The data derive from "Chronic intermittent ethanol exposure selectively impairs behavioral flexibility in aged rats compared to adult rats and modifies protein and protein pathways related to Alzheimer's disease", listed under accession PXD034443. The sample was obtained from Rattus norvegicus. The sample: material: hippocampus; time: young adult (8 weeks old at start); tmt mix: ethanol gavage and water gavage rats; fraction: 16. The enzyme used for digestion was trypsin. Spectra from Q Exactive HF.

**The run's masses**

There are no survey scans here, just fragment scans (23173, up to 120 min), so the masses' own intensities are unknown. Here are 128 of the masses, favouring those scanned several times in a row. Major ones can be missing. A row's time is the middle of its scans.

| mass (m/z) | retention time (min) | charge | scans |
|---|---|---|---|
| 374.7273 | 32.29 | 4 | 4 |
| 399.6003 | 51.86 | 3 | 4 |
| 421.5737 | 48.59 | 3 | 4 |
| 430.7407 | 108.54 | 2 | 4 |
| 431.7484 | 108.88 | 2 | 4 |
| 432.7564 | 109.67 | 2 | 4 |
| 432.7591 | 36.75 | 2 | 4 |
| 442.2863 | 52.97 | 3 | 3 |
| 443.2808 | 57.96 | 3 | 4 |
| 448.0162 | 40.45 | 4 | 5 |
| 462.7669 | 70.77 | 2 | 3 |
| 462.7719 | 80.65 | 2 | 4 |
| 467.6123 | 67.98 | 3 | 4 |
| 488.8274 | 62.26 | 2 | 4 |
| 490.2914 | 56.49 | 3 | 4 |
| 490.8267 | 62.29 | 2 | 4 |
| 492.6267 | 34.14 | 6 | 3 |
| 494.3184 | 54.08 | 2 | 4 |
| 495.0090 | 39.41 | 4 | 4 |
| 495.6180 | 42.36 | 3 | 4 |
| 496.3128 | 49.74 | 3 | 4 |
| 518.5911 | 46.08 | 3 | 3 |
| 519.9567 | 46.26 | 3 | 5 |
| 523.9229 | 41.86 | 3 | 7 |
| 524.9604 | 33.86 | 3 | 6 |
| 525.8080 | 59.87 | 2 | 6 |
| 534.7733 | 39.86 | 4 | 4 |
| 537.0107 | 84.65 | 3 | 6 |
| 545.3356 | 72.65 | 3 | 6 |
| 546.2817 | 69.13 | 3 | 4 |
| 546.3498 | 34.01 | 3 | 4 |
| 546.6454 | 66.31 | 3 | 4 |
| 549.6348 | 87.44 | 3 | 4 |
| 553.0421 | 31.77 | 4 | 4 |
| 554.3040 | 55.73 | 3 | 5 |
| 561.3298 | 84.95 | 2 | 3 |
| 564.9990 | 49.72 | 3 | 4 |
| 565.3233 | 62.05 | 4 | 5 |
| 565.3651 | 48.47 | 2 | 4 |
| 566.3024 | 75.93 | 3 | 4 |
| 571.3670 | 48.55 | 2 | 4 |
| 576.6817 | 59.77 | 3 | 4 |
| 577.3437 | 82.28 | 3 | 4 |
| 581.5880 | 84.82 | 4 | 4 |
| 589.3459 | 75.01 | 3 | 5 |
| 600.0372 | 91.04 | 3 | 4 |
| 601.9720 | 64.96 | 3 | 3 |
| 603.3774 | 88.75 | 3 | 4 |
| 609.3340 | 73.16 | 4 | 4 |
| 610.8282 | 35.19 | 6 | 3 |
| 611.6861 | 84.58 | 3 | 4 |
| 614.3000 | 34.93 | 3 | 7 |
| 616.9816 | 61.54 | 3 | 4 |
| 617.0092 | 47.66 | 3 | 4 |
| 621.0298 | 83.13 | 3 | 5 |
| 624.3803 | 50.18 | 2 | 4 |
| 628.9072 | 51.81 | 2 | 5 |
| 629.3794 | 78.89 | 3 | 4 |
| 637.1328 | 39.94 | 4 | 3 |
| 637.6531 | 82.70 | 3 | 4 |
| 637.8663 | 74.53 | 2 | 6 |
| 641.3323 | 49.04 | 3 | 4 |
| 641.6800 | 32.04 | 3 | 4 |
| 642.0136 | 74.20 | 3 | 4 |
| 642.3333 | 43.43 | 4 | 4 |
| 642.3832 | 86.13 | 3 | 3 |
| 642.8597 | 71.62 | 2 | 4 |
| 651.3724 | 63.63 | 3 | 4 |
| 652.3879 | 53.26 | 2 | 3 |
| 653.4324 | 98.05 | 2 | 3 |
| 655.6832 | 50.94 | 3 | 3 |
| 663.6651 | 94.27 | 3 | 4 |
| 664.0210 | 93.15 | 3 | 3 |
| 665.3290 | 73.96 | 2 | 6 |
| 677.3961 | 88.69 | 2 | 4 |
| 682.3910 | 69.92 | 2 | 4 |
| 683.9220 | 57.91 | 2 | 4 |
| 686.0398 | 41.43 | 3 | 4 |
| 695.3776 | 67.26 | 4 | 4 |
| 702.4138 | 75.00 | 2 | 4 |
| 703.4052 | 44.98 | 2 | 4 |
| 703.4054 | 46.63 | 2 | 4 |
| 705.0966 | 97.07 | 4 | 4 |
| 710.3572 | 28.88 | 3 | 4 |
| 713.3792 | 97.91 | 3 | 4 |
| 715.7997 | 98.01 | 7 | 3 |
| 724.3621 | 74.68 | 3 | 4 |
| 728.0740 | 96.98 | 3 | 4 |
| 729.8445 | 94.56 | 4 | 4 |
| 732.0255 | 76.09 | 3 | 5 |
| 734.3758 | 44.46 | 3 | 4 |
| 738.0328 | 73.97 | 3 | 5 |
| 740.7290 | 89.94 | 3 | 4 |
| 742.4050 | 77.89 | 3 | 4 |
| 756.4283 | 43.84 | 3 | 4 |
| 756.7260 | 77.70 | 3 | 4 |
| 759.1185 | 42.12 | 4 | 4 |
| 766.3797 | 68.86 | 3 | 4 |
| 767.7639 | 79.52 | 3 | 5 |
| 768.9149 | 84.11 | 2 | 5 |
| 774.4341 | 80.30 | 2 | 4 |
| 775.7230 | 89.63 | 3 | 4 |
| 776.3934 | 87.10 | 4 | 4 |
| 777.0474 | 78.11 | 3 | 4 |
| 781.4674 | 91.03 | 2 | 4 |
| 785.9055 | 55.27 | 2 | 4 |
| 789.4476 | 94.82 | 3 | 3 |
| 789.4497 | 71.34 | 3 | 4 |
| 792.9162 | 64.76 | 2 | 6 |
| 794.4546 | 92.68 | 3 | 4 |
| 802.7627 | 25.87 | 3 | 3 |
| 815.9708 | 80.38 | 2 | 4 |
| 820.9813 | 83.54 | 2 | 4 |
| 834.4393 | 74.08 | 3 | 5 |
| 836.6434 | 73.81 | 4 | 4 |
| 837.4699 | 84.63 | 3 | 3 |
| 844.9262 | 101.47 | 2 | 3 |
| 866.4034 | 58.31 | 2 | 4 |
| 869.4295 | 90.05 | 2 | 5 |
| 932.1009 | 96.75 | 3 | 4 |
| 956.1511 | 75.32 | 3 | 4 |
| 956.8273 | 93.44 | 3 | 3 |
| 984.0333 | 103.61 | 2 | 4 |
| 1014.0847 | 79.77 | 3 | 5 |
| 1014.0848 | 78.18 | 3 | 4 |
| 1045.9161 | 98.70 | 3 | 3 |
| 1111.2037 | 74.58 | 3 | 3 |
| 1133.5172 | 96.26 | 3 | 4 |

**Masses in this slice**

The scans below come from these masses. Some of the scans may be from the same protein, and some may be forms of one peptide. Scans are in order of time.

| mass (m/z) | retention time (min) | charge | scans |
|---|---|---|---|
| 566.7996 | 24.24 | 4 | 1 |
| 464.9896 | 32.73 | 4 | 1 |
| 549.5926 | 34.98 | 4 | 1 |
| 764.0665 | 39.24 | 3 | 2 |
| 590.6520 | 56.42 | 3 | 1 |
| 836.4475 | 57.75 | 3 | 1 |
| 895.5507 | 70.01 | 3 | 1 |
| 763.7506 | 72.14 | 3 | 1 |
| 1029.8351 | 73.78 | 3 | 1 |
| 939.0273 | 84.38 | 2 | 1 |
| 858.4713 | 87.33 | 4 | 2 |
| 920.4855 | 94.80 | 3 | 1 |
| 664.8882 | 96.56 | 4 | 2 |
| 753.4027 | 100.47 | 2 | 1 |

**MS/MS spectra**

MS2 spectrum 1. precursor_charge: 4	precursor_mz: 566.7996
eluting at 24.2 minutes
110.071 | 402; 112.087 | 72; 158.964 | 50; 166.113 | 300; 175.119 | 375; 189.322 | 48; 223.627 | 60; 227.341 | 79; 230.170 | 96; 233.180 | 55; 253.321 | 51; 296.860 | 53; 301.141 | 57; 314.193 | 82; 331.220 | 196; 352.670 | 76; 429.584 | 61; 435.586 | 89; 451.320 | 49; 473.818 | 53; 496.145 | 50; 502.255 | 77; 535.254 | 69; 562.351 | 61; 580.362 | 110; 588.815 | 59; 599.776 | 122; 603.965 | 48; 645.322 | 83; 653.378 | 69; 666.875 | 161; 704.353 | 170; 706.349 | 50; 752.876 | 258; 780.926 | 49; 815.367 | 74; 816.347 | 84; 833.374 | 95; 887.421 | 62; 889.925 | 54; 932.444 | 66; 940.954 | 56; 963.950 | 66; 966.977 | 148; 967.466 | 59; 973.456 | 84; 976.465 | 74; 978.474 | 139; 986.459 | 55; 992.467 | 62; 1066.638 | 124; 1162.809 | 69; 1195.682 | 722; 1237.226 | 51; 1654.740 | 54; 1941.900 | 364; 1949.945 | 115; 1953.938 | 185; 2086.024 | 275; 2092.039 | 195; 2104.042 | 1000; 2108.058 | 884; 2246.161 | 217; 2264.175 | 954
Peak identities:
y(1) +R: 175.12
y(2) +R: 331.22
y(2)^2: 166.11
y(3)^2 +D: 223.63
y(5)^2 +EE: 352.67
y(6) +E: 833.37
y(7) +V: 932.44
y(8)^2 +H: 535.25
y(9)^2 +E: 599.78
b(4): 1066.64
b(5) +E: 1195.68
b(6)^2 +H: 666.88
b(8)^2 +VE: 780.93
b(11)^3 +EED: 645.32
y(2)-NH3: 314.19
y(6)-H2O: 815.37
y(6)-NH3: 816.35
parent: 2264.18
Imm-H: 110.07
Imm-R-NH3: 112.09
Assignment: [TMTpro]-K[TMTpro]AEEEHVEEEDRR
Conf.: 99%

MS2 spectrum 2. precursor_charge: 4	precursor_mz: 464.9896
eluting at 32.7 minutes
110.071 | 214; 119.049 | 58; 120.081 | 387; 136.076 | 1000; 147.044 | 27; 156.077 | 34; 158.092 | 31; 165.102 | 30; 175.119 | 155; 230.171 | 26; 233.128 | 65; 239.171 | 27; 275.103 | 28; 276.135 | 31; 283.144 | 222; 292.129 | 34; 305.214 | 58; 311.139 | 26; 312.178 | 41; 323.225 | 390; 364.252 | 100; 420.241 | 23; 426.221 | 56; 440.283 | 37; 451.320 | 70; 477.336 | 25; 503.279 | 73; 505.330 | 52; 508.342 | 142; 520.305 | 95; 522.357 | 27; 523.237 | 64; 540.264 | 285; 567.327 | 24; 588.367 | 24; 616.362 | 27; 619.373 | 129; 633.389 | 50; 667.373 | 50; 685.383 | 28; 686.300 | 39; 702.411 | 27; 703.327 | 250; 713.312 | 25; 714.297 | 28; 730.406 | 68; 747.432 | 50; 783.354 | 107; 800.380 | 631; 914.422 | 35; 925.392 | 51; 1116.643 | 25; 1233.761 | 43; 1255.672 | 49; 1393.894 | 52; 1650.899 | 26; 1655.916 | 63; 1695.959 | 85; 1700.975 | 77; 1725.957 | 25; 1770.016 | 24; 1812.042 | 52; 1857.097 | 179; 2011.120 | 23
Peak identities:
y(1) +R: 175.12
y(2) +H: 312.18
y(3) +N: 426.22
y(4) +N: 540.26
y(5) +Y: 703.33
y(6) +P: 800.38
y(7) +N: 914.42
y(1)-NH3: 158.09
y(4)-NH3: 523.24
y(5)-NH3: 686.30
y(6)-NH3: 783.35
a(1): 440.28
internal FQ: 276.14
Imm-H: 110.07
Imm-F: 120.08
Imm-Y: 136.08
intact tag: 305.21
Assignment: [TMTpro]-YFQSLNPYNNHR
Conf.: 99%

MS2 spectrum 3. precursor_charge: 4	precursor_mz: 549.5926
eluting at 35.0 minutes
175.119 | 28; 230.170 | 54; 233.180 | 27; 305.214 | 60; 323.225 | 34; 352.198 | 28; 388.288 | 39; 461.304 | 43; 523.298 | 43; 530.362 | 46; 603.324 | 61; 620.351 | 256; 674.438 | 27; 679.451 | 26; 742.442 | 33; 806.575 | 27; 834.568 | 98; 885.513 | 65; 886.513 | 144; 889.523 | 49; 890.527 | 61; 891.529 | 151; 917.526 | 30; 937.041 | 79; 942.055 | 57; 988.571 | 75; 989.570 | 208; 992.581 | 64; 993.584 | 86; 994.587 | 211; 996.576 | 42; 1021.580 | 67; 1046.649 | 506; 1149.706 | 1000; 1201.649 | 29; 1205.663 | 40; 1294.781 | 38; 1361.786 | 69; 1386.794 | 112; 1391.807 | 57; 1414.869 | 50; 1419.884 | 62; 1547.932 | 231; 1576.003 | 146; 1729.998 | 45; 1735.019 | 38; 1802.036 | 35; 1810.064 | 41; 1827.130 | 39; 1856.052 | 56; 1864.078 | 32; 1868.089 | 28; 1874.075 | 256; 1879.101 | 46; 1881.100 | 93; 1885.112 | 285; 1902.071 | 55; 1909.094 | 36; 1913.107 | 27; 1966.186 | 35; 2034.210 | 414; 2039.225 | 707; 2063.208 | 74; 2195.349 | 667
Peak identities:
y(1) +R: 175.12
y(5): 523.30
y(6) +P: 620.35
y(8) +PK[TMTpro]: 1149.71
y(10) +PD: 1361.79
b(2) +[TMTpro]-PK[TMTpro]: 834.57
b(4) +PD: 1046.65
b(6) +PK[TMTpro]: 1576.00
b(9) +PPG: 1827.13
y(3)-NH3: 352.20
y(6)-NH3: 603.32
a(2): 806.58
parent: 2195.35
internal K[TMTpro]PDP: 742.44
intact tag: 305.21
Assignment: [TMTpro]-PK[TMTpro]PDPK[TMTpro]PPGPPR
Conf.: 99%

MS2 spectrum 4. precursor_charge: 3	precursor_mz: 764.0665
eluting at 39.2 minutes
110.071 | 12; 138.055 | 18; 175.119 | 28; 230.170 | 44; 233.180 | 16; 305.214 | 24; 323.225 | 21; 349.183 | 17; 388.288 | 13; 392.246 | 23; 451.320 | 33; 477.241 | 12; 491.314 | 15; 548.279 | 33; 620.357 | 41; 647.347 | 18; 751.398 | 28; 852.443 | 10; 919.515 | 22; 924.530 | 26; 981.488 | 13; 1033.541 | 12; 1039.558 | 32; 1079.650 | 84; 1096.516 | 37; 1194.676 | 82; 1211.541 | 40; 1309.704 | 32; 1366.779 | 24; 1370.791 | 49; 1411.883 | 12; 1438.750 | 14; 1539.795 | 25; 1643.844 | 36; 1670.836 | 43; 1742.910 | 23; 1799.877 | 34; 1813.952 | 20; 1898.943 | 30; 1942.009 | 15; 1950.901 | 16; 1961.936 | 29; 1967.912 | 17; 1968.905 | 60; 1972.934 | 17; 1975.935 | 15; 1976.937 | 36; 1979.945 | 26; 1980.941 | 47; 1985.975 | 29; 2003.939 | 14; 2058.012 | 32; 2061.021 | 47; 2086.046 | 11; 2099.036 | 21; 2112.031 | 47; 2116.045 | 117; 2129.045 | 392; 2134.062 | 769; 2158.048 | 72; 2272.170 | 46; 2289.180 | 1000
Peak identities:
y(1) +R: 175.12
y(3) +SS: 349.18
y(4) +Q: 477.24
y(5) +A: 548.28
y(6) +V: 647.35
y(7) +K[TMTpro]: 1079.65
y(8) +D: 1194.68
y(9) +D: 1309.70
y(10) +E: 1438.75
y(11) +T: 1539.80
y(12) +M: 1670.84
y(13) +E: 1799.88
y(14) +V: 1898.94
b(1) +[TMTpro]-S: 392.25
b(2) +V: 491.31
b(3) +E: 620.36
b(4) +M: 751.40
b(5) +T: 852.44
b(6) +E: 981.49
b(7) +D: 1096.52
b(8) +D: 1211.54
b(9) +K[TMTpro]: 1643.84
b(10) +V: 1742.91
b(11) +A: 1813.95
b(12) +Q: 1942.01
b(14)-NH3: 2099.04
intact tag: 305.21
Assignment: [TMTpro]-SVEMTEDDK[TMTpro]VAQSSR
Conf.: 99%

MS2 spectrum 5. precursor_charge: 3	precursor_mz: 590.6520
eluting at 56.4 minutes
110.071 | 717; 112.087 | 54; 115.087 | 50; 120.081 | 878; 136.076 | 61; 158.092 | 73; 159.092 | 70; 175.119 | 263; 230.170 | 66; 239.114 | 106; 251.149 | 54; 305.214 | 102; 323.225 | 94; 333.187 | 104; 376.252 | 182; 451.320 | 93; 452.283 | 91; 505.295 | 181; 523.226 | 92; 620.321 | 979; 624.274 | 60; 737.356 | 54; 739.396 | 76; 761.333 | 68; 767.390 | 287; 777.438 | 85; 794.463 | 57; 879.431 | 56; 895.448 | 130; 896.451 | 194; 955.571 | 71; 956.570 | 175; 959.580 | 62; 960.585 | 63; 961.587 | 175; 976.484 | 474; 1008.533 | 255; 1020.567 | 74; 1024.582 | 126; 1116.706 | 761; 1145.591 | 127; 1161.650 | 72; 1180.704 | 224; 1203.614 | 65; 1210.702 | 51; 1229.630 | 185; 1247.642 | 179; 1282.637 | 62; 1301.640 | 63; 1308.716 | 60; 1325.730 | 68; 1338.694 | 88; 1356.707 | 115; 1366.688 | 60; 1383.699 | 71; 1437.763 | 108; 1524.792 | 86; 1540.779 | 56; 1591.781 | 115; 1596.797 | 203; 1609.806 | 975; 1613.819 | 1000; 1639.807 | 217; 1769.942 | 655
Peak identities:
y(1) +R: 175.12
y(3) +SA: 333.19
y(6) +QFE: 737.36
y(8) +AA: 879.43
y(9) +P: 976.48
b(1) +[TMTpro]-F: 452.28
b(3) +WR: 794.46
b(7): 1161.65
b(8) +F: 1308.72
b(9) +E: 1437.76
b(10) +S: 1524.79
y(1)-NH3: 158.09
y(11)-NH3: 1301.64
b(3)-NH3: 777.44
parent: 1769.94
Imm-R-NH3: 112.09
Imm-F: 120.08
Imm-W: 159.09
intact tag: 305.21
Assignment: [TMTpro]-FWRPAAQFESAR
Conf.: 99%

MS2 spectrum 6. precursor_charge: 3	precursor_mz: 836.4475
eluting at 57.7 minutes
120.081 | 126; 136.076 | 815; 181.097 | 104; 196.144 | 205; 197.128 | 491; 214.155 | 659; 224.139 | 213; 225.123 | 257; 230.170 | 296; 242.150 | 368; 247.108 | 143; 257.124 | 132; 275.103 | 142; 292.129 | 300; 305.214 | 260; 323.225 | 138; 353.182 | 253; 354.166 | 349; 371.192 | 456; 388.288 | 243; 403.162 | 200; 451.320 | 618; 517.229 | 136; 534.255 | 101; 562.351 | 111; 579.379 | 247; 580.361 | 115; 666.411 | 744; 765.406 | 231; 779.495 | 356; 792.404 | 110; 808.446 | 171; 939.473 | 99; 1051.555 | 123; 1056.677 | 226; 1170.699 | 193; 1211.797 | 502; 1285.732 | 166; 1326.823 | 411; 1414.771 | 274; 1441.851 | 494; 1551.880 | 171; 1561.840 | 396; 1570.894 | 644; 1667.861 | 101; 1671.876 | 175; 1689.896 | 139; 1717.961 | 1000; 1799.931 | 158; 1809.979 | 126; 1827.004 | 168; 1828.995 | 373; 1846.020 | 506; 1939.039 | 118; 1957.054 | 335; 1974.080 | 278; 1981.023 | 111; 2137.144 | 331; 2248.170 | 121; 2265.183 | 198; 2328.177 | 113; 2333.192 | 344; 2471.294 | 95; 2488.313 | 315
Peak identities:
y(1) +K[TMTpro]: 451.32
y(2) +Q: 579.38
y(3) +S: 666.41
y(4) +L: 779.50
y(5) +K[TMTpro]: 1211.80
y(6) +D: 1326.82
y(7) +D: 1441.85
y(8) +E: 1570.89
y(9) +F: 1717.96
y(10) +Q: 1846.02
y(11) +Q: 1974.08
y(12) +Y: 2137.14
b(2) +QL: 242.15
b(3) +E: 371.19
b(4) +Y: 534.26
y(2)-NH3: 562.35
y(10)-NH3: 1829.00
y(11)-NH3: 1957.05
y(13)-H2O: 2248.17
b(2)-H2O: 224.14
b(2)-NH3: 225.12
b(3)-H2O: 353.18
b(3)-NH3: 354.17
b(4)-NH3: 517.23
a(2): 214.16
internal QQ: 257.12
internal YQ: 292.13
internal EDDK[TMTpro]: 792.40
Imm-F: 120.08
Imm-Y: 136.08
intact tag: 305.21
Assignment: QLEYQQFEDDK[TMTpro]LSQK[TMTpro]
Conf.: 99%

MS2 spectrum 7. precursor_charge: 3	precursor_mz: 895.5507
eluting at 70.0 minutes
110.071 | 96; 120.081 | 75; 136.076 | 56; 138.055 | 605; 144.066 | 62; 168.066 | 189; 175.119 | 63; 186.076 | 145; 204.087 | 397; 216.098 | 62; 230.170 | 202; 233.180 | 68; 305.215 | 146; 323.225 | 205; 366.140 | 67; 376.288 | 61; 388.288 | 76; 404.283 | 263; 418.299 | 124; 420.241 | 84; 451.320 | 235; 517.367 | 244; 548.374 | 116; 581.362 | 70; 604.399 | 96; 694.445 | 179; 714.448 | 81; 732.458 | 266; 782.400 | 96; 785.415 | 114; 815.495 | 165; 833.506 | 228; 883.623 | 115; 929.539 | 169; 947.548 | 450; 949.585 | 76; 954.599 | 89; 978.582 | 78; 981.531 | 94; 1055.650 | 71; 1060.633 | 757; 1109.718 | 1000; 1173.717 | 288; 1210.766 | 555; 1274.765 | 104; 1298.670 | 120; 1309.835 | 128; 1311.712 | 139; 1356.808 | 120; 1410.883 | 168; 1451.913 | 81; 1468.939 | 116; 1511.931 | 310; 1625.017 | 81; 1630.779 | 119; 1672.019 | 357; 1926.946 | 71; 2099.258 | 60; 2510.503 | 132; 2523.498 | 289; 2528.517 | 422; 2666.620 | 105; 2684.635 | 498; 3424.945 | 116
Peak identities:
y(1) +K[TMTpro]: 451.32
y(2) +K[TMTpro]: 883.62
y(4) +PE: 1109.72
y(5) +T: 1210.77
y(6) +V: 1309.84
y(7) +T: 1410.88
y(8) +T: 1511.93
y(9) +I: 1625.02
b(1) +[TMTpro]-V: 404.28
b(2) +I: 517.37
b(3) +S: 604.40
b(4) +Q: 732.46
b(5) +T: 833.51
b(6) +N: 947.55
b(7) +L: 1060.63
b(8) +I: 1173.72
b(9) +T: 1274.77
b(4)-H2O: 714.45
b(5)-H2O: 815.50
b(6)-H2O: 929.54
a(1): 376.29
parent: 2684.64
internal SQ: 216.10
intact tag: 305.22
Assignment: [TMTpro]-VISQTNLITTVTPEK[TMTpro]K[TMTpro]
Conf.: 99%

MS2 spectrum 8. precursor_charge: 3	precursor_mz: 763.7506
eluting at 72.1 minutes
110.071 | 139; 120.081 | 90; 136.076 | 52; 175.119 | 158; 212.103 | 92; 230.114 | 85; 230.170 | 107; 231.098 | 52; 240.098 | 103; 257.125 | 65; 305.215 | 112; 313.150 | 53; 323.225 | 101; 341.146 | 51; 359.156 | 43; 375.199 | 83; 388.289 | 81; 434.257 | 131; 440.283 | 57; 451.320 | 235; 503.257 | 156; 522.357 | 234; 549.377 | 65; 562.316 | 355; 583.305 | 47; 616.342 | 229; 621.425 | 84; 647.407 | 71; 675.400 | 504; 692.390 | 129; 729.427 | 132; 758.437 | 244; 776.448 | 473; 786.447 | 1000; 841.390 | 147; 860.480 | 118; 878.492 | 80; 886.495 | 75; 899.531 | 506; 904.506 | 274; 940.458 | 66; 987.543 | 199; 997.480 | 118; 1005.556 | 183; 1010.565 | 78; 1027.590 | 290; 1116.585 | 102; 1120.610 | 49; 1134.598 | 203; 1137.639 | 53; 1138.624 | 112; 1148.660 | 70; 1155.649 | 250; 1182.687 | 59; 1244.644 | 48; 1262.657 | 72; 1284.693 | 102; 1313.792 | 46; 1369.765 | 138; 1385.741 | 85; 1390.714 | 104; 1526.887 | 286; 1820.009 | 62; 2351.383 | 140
Peak identities:
y(1) +R: 175.12
y(3) +AE: 375.20
y(4) +Q: 503.26
y(5) +I: 616.34
y(6) +L: 729.43
y(7) +G: 786.45
y(8) +L: 899.53
y(9) +Q: 1027.59
y(10) +Q: 1155.65
y(11) +E: 1284.69
y(12) +T: 1385.74
b(1) +[TMTpro]-E: 434.26
b(2) +Q: 562.32
b(3) +L: 675.40
b(4) +T: 776.45
b(5) +Q: 904.51
b(6) +T: 1005.56
b(7) +E: 1134.60
b(8) +Q: 1262.66
b(9) +Q: 1390.71
y(9)-NH3: 1010.57
y(10)-H2O: 1137.64
y(10)-NH3: 1138.62
b(4)-H2O: 758.44
b(5)-H2O: 886.50
b(6)-H2O: 987.54
b(7)-H2O: 1116.59
b(8)-H2O: 1244.64
a(3): 647.41
internal TQ-H2O: 212.10
internal TQ: 230.11
internal TE: 231.10
internal QQ: 257.13
internal QTE-H2O: 341.15
internal QTE: 359.16
intact tag: 305.22
Assignment: [TMTpro]-EQLTQTEQQLGLIQAER
Conf.: 99%

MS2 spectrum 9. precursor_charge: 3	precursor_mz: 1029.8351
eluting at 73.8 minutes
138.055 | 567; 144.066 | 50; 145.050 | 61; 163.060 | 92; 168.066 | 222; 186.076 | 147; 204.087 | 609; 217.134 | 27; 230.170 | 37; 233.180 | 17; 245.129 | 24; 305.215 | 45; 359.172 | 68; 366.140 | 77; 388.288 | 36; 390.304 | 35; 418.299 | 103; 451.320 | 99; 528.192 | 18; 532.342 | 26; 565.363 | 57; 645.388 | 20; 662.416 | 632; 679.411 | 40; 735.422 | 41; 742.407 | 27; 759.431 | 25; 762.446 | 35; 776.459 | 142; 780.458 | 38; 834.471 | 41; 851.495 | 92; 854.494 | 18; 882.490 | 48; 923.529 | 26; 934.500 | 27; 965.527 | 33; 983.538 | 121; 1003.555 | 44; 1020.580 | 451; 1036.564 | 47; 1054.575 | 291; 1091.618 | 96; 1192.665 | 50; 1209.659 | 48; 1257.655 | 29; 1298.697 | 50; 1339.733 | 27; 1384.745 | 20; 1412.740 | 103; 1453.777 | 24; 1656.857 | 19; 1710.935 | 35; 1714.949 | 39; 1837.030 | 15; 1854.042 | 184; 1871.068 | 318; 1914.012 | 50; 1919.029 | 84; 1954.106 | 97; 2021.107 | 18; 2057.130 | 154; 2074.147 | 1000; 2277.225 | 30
Peak identities:
y(1) +K[TMTpro]: 451.32
y(2) +N: 565.36
y(3) +P: 662.42
y(4) +N: 776.46
y(5) +F: 923.53
y(6) +P: 1020.58
y(7) +A: 1091.62
y(8) +T: 1192.67
y(9) +F: 1339.73
y(10) +N: 1453.78
b(1) +[TMTpro]-I: 418.30
b(2) +N: 532.34
b(3) +F: 679.41
b(4) +T: 780.46
b(5) +A: 851.50
b(8) +PFN: 1209.66
y(3)-NH3: 645.39
y(4)-NH3: 759.43
y(6)-NH3: 1003.56
b(4)-H2O: 762.45
b(5)-NH3: 834.47
a(1): 390.30
HexNAc fragment oxonium: 138.06
HexNAc fragment oxonium: 144.07
HexNAc-2H2O oxonium: 168.07
HexNAc-H2O oxonium: 186.08
HexNAc oxonium: 204.09
HexHexNAc oxonium: 366.14
Hex2HexNAc oxonium: 528.19
Y0: 1871.07
Y1: 2074.15
Y2: 2277.23
internal PF-CO: 217.13
internal PF: 245.13
internal PFN: 359.17
intact tag: 305.22
Assignment: [TMTpro]-IN[Glycan:HexNAc2Hex5]FTAPFNPNK[TMTpro]
Conf.: 90%

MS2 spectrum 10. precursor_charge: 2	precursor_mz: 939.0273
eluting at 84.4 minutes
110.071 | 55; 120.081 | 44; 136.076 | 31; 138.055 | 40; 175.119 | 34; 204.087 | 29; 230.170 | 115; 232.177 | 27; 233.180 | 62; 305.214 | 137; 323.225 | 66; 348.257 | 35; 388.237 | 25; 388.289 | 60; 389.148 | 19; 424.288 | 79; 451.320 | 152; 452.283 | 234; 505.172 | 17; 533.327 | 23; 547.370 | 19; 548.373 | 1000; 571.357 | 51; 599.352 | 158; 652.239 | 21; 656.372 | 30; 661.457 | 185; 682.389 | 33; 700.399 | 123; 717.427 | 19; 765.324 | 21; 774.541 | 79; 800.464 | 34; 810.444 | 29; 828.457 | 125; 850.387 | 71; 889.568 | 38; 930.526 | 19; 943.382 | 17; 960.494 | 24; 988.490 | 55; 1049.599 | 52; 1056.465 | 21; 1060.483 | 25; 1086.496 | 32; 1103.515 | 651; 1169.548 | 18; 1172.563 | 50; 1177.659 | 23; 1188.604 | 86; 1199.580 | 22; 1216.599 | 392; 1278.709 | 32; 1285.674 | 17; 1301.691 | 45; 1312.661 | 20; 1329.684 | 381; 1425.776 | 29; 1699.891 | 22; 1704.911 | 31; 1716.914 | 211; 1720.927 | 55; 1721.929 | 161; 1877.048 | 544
Peak identities:
y(1) +K[TMTpro]: 451.32
y(2) +P: 548.37
y(3) +L: 661.46
y(4) +I: 774.54
y(5) +D: 889.57
y(6) +C[Carbamidomethyl]: 1049.60
y(7) +Q: 1177.66
y(8) +T: 1278.71
y(9) +F: 1425.78
b(1) +[TMTpro]-F: 452.28
b(2) +F: 599.35
b(3) +T: 700.40
b(4) +Q: 828.46
b(5) +C[Carbamidomethyl]: 988.49
b(6) +D: 1103.52
b(7) +I: 1216.60
b(8) +L: 1329.68
b(3)-H2O: 682.39
b(4)-H2O: 810.44
b(6)-NH3: 1086.50
b(7)-NH3: 1199.58
b(8)-NH3: 1312.66
a(1): 424.29
a(2): 571.36
a(4): 800.46
a(5): 960.49
a(7): 1188.60
a(8): 1301.69
parent: 1877.05
internal C[Carbamidomethyl]DI: 389.15
internal TQC[Carbamidomethyl]D: 505.17
Imm-F: 120.08
intact tag: 305.21
Assignment: [TMTpro]-FFTQC[Carbamidomethyl]DILPK[TMTpro]
Conf.: 99%

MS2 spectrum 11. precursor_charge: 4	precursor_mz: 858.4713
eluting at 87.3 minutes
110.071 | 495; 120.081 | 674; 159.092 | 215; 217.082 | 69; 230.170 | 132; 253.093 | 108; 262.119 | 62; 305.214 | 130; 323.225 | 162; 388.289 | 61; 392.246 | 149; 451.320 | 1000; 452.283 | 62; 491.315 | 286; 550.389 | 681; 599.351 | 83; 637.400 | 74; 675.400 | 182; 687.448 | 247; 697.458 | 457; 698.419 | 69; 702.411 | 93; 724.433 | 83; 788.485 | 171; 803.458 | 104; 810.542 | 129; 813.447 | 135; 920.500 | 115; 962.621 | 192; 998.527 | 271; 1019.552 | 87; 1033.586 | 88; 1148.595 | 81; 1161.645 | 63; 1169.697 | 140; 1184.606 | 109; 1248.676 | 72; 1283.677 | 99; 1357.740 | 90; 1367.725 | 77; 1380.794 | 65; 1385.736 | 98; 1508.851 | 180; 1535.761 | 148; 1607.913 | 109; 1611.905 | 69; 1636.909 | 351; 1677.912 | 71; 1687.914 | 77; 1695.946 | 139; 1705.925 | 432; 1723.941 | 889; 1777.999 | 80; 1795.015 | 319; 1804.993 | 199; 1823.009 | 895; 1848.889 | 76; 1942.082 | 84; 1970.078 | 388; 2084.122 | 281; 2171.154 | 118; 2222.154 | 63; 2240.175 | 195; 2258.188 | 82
Peak identities:
y(1) +K[TMTpro]: 451.32
y(2) +V: 550.39
y(3) +F: 697.46
y(4) +L: 810.54
b(1) +[TMTpro]-S: 392.25
b(2) +V: 491.32
b(4) +PN: 702.41
b(5) +T: 803.46
b(8) +PLR: 1169.70
b(10) +PN: 1380.79
b(11) +Q: 1508.85
b(12) +Q: 1636.91
b(13) +S: 1723.94
b(14) +V: 1823.01
b(15) +F: 1970.08
b(16) +N: 2084.12
b(17) +S: 2171.15
b(18) +S: 2258.19
b(13)-H2O: 1705.93
b(14)-H2O: 1804.99
b(18)-H2O: 2240.18
a(13): 1695.95
a(14): 1795.02
a(15): 1942.08
internal SE: 217.08
internal FN: 262.12
Imm-F: 120.08
intact tag: 305.21
Assignment: [TMTpro]-SVPNTPLRPNQQSVFNSSFSELFVK[TMTpro]
Conf.: 99%

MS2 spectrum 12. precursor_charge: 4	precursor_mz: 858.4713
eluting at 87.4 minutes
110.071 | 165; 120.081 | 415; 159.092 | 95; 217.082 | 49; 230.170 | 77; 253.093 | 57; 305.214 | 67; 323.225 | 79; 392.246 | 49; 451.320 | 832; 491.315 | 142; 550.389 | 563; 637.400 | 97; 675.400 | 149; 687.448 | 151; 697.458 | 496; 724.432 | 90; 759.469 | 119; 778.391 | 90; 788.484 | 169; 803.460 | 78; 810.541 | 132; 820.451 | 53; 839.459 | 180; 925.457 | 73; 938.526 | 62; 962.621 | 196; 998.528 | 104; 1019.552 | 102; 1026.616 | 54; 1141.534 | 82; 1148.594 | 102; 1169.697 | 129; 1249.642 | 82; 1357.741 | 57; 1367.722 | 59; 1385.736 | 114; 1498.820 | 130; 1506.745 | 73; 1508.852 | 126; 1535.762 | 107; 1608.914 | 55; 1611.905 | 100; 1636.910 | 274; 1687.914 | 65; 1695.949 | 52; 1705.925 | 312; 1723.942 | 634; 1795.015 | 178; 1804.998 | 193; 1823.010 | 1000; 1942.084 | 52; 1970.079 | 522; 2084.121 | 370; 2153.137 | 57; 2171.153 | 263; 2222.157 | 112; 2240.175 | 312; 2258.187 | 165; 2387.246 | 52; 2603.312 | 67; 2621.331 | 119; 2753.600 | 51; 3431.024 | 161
Same precursor as scan 11 and at about the same time. Recurring here: that scan's b(15), b(16), b(17), b(18), y(1), y(2), y(3) and y(4).
Peak identities:
y(1) +K[TMTpro]: 451.32
y(2) +V: 550.39
y(3) +F: 697.46
y(4) +L: 810.54
y(6) +SE: 1026.62
b(1) +[TMTpro]-S: 392.25
b(2) +V: 491.32
b(5) +PNT: 803.46
b(8) +PLR: 1169.70
b(11) +PNQ: 1508.85
b(12) +Q: 1636.91
b(13) +S: 1723.94
b(14) +V: 1823.01
b(15) +F: 1970.08
b(16) +N: 2084.12
b(17) +S: 2171.15
b(18) +S: 2258.19
b(21) +FSE: 2621.33
b(22)^2 +L: 1367.72
b(13)-H2O: 1705.93
b(14)-H2O: 1805.00
b(17)-H2O: 2153.14
b(18)-H2O: 2240.18
b(19)-H2O: 2387.25
b(21)-H2O: 2603.31
a(12): 1608.91
a(13): 1695.95
a(14): 1795.02
a(15): 1942.08
internal SE: 217.08
Imm-F: 120.08
intact tag: 305.21
Assignment: [TMTpro]-SVPNTPLRPNQQSVFNSSFSELFVK[TMTpro]
Conf.: 99%

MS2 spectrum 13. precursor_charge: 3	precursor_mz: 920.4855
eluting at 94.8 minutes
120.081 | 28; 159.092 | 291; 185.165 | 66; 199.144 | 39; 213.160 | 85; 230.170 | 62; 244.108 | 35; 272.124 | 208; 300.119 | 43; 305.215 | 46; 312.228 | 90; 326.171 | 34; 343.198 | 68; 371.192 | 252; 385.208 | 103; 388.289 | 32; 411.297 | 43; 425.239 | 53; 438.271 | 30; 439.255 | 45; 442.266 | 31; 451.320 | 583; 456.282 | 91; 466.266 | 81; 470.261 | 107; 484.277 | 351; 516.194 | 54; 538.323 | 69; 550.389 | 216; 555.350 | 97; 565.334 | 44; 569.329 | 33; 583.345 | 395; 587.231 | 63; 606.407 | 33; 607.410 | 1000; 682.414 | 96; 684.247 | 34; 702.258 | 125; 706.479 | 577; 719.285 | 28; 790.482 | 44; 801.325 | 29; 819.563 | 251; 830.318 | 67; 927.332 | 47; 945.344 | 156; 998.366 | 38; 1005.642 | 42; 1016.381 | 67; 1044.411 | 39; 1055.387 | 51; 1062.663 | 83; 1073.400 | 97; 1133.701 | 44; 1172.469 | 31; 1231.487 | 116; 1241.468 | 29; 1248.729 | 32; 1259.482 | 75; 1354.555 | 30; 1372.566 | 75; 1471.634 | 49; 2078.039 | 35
Peak identities:
y(1) +K[TMTpro]: 451.32
y(2) +V: 550.39
y(3) +G: 607.41
y(4) +V: 706.48
y(5) +L: 819.56
y(6) +W: 1005.64
y(7) +G: 1062.66
y(8) +A: 1133.70
y(9) +D: 1248.73
y(17): 2078.04
b(3) +GDV: 272.12
b(4) +V: 371.19
b(5) +L: 484.28
b(6) +V: 583.35
b(7) +V: 682.41
b(5)-H2O: 466.27
b(6)-H2O: 565.33
a(4): 343.20
a(5): 456.28
a(6): 555.35
internal VL-CO: 185.17
internal VV: 199.14
internal VL: 213.16
internal GW: 244.11
internal PSD: 300.12
internal VVL: 312.23
internal VVLV: 411.30
internal PSDSE: 516.19
internal PSDSEA: 587.23
Imm-W: 159.09
intact tag: 305.22
Assignment: GDVVLVVPSDSEADQDAGWLVGVK[TMTpro]
Conf.: 99%

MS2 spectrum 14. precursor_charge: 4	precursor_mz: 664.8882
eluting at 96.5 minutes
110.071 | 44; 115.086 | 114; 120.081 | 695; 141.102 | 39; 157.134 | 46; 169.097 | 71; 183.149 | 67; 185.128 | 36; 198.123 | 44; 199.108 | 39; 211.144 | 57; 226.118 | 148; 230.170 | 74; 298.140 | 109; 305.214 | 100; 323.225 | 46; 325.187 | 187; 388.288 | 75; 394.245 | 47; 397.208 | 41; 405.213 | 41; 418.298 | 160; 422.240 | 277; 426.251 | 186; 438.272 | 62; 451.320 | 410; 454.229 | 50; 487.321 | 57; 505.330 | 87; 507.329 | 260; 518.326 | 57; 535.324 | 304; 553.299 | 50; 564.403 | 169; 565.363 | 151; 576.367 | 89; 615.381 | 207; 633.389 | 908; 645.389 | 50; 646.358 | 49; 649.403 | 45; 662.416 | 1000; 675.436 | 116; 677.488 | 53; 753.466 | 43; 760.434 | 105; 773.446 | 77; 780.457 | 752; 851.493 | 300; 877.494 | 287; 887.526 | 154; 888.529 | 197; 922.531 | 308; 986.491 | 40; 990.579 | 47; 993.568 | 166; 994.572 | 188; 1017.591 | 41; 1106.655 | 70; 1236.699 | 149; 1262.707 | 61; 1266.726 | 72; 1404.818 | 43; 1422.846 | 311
Peak identities:
y(1) +K[TMTpro]: 451.32
y(2) +N: 565.36
y(3) +P: 662.42
y(5) +PQ: 887.53
b(1) +[TMTpro]-L: 418.30
b(2) +S: 505.33
b(3) +Q: 633.39
b(4) +F: 780.46
b(5) +A: 851.49
b(6) +A: 922.53
b(7) +A: 993.57
b(8) +L: 1106.66
y(3)-NH3: 645.39
y(4)-NH3: 773.45
y(10)-NH3: 1404.82
b(2)-H2O: 487.32
b(3)-H2O: 615.38
internal AL-CO: 157.13
internal PL-CO: 183.15
internal AL: 185.13
internal PQ-CO: 198.12
internal PL: 211.14
internal PQ: 226.12
internal PLN: 325.19
internal PPLN: 422.24
internal PLNL: 438.27
internal PPLNL: 535.32
Imm-F: 120.08
intact tag: 305.21
b(7) 13C: 994.57
Assignment: [TMTpro]-LSQFAAALEPPLNLPQPNK[TMTpro]
Conf.: 99%

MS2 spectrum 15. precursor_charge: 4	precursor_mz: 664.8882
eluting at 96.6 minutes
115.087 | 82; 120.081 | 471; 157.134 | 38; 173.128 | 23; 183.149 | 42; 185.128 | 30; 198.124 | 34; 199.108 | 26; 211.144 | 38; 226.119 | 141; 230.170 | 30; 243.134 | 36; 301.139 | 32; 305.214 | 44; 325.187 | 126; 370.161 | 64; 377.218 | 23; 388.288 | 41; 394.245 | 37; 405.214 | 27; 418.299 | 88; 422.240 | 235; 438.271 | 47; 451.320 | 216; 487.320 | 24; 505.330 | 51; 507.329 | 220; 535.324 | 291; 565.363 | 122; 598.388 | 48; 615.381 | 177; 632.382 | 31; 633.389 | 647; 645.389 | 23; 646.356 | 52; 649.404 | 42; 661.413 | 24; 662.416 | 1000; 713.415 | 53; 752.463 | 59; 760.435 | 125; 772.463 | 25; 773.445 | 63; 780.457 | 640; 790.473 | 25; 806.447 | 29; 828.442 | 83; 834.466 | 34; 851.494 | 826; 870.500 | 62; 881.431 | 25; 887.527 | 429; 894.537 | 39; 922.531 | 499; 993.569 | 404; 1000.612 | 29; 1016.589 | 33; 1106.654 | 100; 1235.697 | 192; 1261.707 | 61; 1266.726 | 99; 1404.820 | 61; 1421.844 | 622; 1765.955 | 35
Same precursor as scan 14 and at about the same time. Shared peaks include that scan's b(5), b(6), b(7), b(8), y(1), y(2), y(3) and y(5).
Peak identities:
y(1) +K[TMTpro]: 451.32
y(2) +N: 565.36
y(3) +P: 662.42
y(4) +Q: 790.47
y(5) +P: 887.53
y(6) +L: 1000.61
y(10): 1421.84
b(1) +[TMTpro]-L: 418.30
b(2) +S: 505.33
b(3) +Q: 633.39
b(4) +F: 780.46
b(5) +A: 851.49
b(6) +A: 922.53
b(7) +A: 993.57
b(8) +L: 1106.65
b(9) +E: 1235.70
y(3)-NH3: 645.39
y(4)-H2O: 772.46
y(4)-NH3: 773.45
y(5)-NH3: 870.50
y(10)-NH3: 1404.82
b(2)-H2O: 487.32
b(3)-H2O: 615.38
b(5)-NH3: 834.47
a(4): 752.46
a(6): 894.54
internal AL-CO: 157.13
internal PL-CO: 183.15
internal AL: 185.13
internal PQ-CO: 198.12
internal PL: 211.14
internal PQ: 226.12
internal LE: 243.13
internal PLN: 325.19
internal PPLN: 422.24
internal PLNL: 438.27
internal PPLNL: 535.32
Imm-F: 120.08
intact tag: 305.21
Assignment: [TMTpro]-LSQFAAALEPPLNLPQPNK[TMTpro]
Conf.: 99%

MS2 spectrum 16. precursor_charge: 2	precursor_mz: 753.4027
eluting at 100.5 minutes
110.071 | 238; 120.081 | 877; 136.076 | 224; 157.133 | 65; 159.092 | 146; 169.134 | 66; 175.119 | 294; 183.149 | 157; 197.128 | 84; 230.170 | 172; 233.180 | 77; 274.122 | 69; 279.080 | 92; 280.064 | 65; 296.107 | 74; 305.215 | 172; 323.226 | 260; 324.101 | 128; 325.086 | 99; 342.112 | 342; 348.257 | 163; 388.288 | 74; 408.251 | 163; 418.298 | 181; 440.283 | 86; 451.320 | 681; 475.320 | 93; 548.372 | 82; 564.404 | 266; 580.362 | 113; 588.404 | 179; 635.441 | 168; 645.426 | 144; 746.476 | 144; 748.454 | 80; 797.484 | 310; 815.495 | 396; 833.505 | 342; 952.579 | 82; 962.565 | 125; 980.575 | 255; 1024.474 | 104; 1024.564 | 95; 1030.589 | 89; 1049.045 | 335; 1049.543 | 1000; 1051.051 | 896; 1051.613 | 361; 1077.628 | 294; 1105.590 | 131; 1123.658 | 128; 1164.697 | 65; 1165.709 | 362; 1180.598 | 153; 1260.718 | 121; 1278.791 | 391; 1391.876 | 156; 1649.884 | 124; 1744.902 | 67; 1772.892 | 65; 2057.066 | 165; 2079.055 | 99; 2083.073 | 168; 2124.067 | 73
Peak identities:
y(2) +C[Carbamidomethyl]Y: 342.11
b(1) +[TMTpro]-L: 418.30
b(2) +G: 475.32
b(3) +L: 588.40
b(4) +G: 645.43
b(5) +T: 746.48
b(6) +S: 833.51
b(7) +F: 980.58
b(8) +A: 1051.61
b(9) +I: 1164.70
y(2)-H2O: 324.10
b(6)-H2O: 815.50
b(7)-H2O: 962.57
a(7): 952.58
Imm-F: 120.08
Imm-Y: 136.08
intact tag: 305.22
Assignment: [TMTpro]-LGLGTSFAIC[Carbamidomethyl]Y
Conf.: 99%

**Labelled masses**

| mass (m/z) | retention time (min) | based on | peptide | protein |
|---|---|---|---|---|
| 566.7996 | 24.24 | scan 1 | [TMTpro]-K[TMTpro]AEEEHVEEEDRR | Epb41l3 |
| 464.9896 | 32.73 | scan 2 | [TMTpro]-YFQSLNPYNNHR | Grm3 |
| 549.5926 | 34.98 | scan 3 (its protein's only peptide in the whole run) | [TMTpro]-PK[TMTpro]PDPK[TMTpro]PPGPPR | Cd99 (rests on one peptide) |
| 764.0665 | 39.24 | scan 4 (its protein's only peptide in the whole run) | [TMTpro]-SVEMTEDDK[TMTpro]VAQSSR | Wnk3 (rests on one peptide) |
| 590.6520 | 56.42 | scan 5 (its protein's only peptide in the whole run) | [TMTpro]-FWRPAAQFESAR | Clstn2 (rests on one peptide) |
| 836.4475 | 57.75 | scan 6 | QLEYQQFEDDK[TMTpro]LSQK[TMTpro] | Epb41l3 |
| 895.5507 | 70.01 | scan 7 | [TMTpro]-VISQTNLITTVTPEK[TMTpro]K[TMTpro] | Epb41l3 |
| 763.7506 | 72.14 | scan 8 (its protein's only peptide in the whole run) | [TMTpro]-EQLTQTEQQLGLIQAER | Crocc2 (rests on one peptide) |
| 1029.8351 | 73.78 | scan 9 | [TMTpro]-IN[Glycan:HexNAc2Hex5]FTAPFNPNK[TMTpro] | Grm3 |
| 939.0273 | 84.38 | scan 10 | [TMTpro]-FFTQC[Carbamidomethyl]DILPK[TMTpro] | Cul5 |
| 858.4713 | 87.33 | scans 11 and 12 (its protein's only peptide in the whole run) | [TMTpro]-SVPNTPLRPNQQSVFNSSFSELFVK[TMTpro] | Trip11 (rests on one peptide) |
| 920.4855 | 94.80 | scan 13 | GDVVLVVPSDSEADQDAGWLVGVK[TMTpro] | Amph |
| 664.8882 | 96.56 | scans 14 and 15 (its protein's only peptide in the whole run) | [TMTpro]-LSQFAAALEPPLNLPQPNK[TMTpro] | Scn1a (rests on one peptide) |
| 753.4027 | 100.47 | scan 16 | [TMTpro]-LGLGTSFAIC[Carbamidomethyl]Y | Grm3 |

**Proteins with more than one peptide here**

- Scans 1, 6 and 7: 3 peptides of Erythrocyte membrane protein band 4.1-like 3 (Epb41l3, A6KF70). These scans cover residues 79-93 and 479-506 of its 1105 residues.
- Scans 2, 9 and 16: 3 peptides of Metabotropic glutamate receptor 3 (Grm3, P31422). These scans cover residues 336-347, 438-448 and 646-656 of its 879 residues.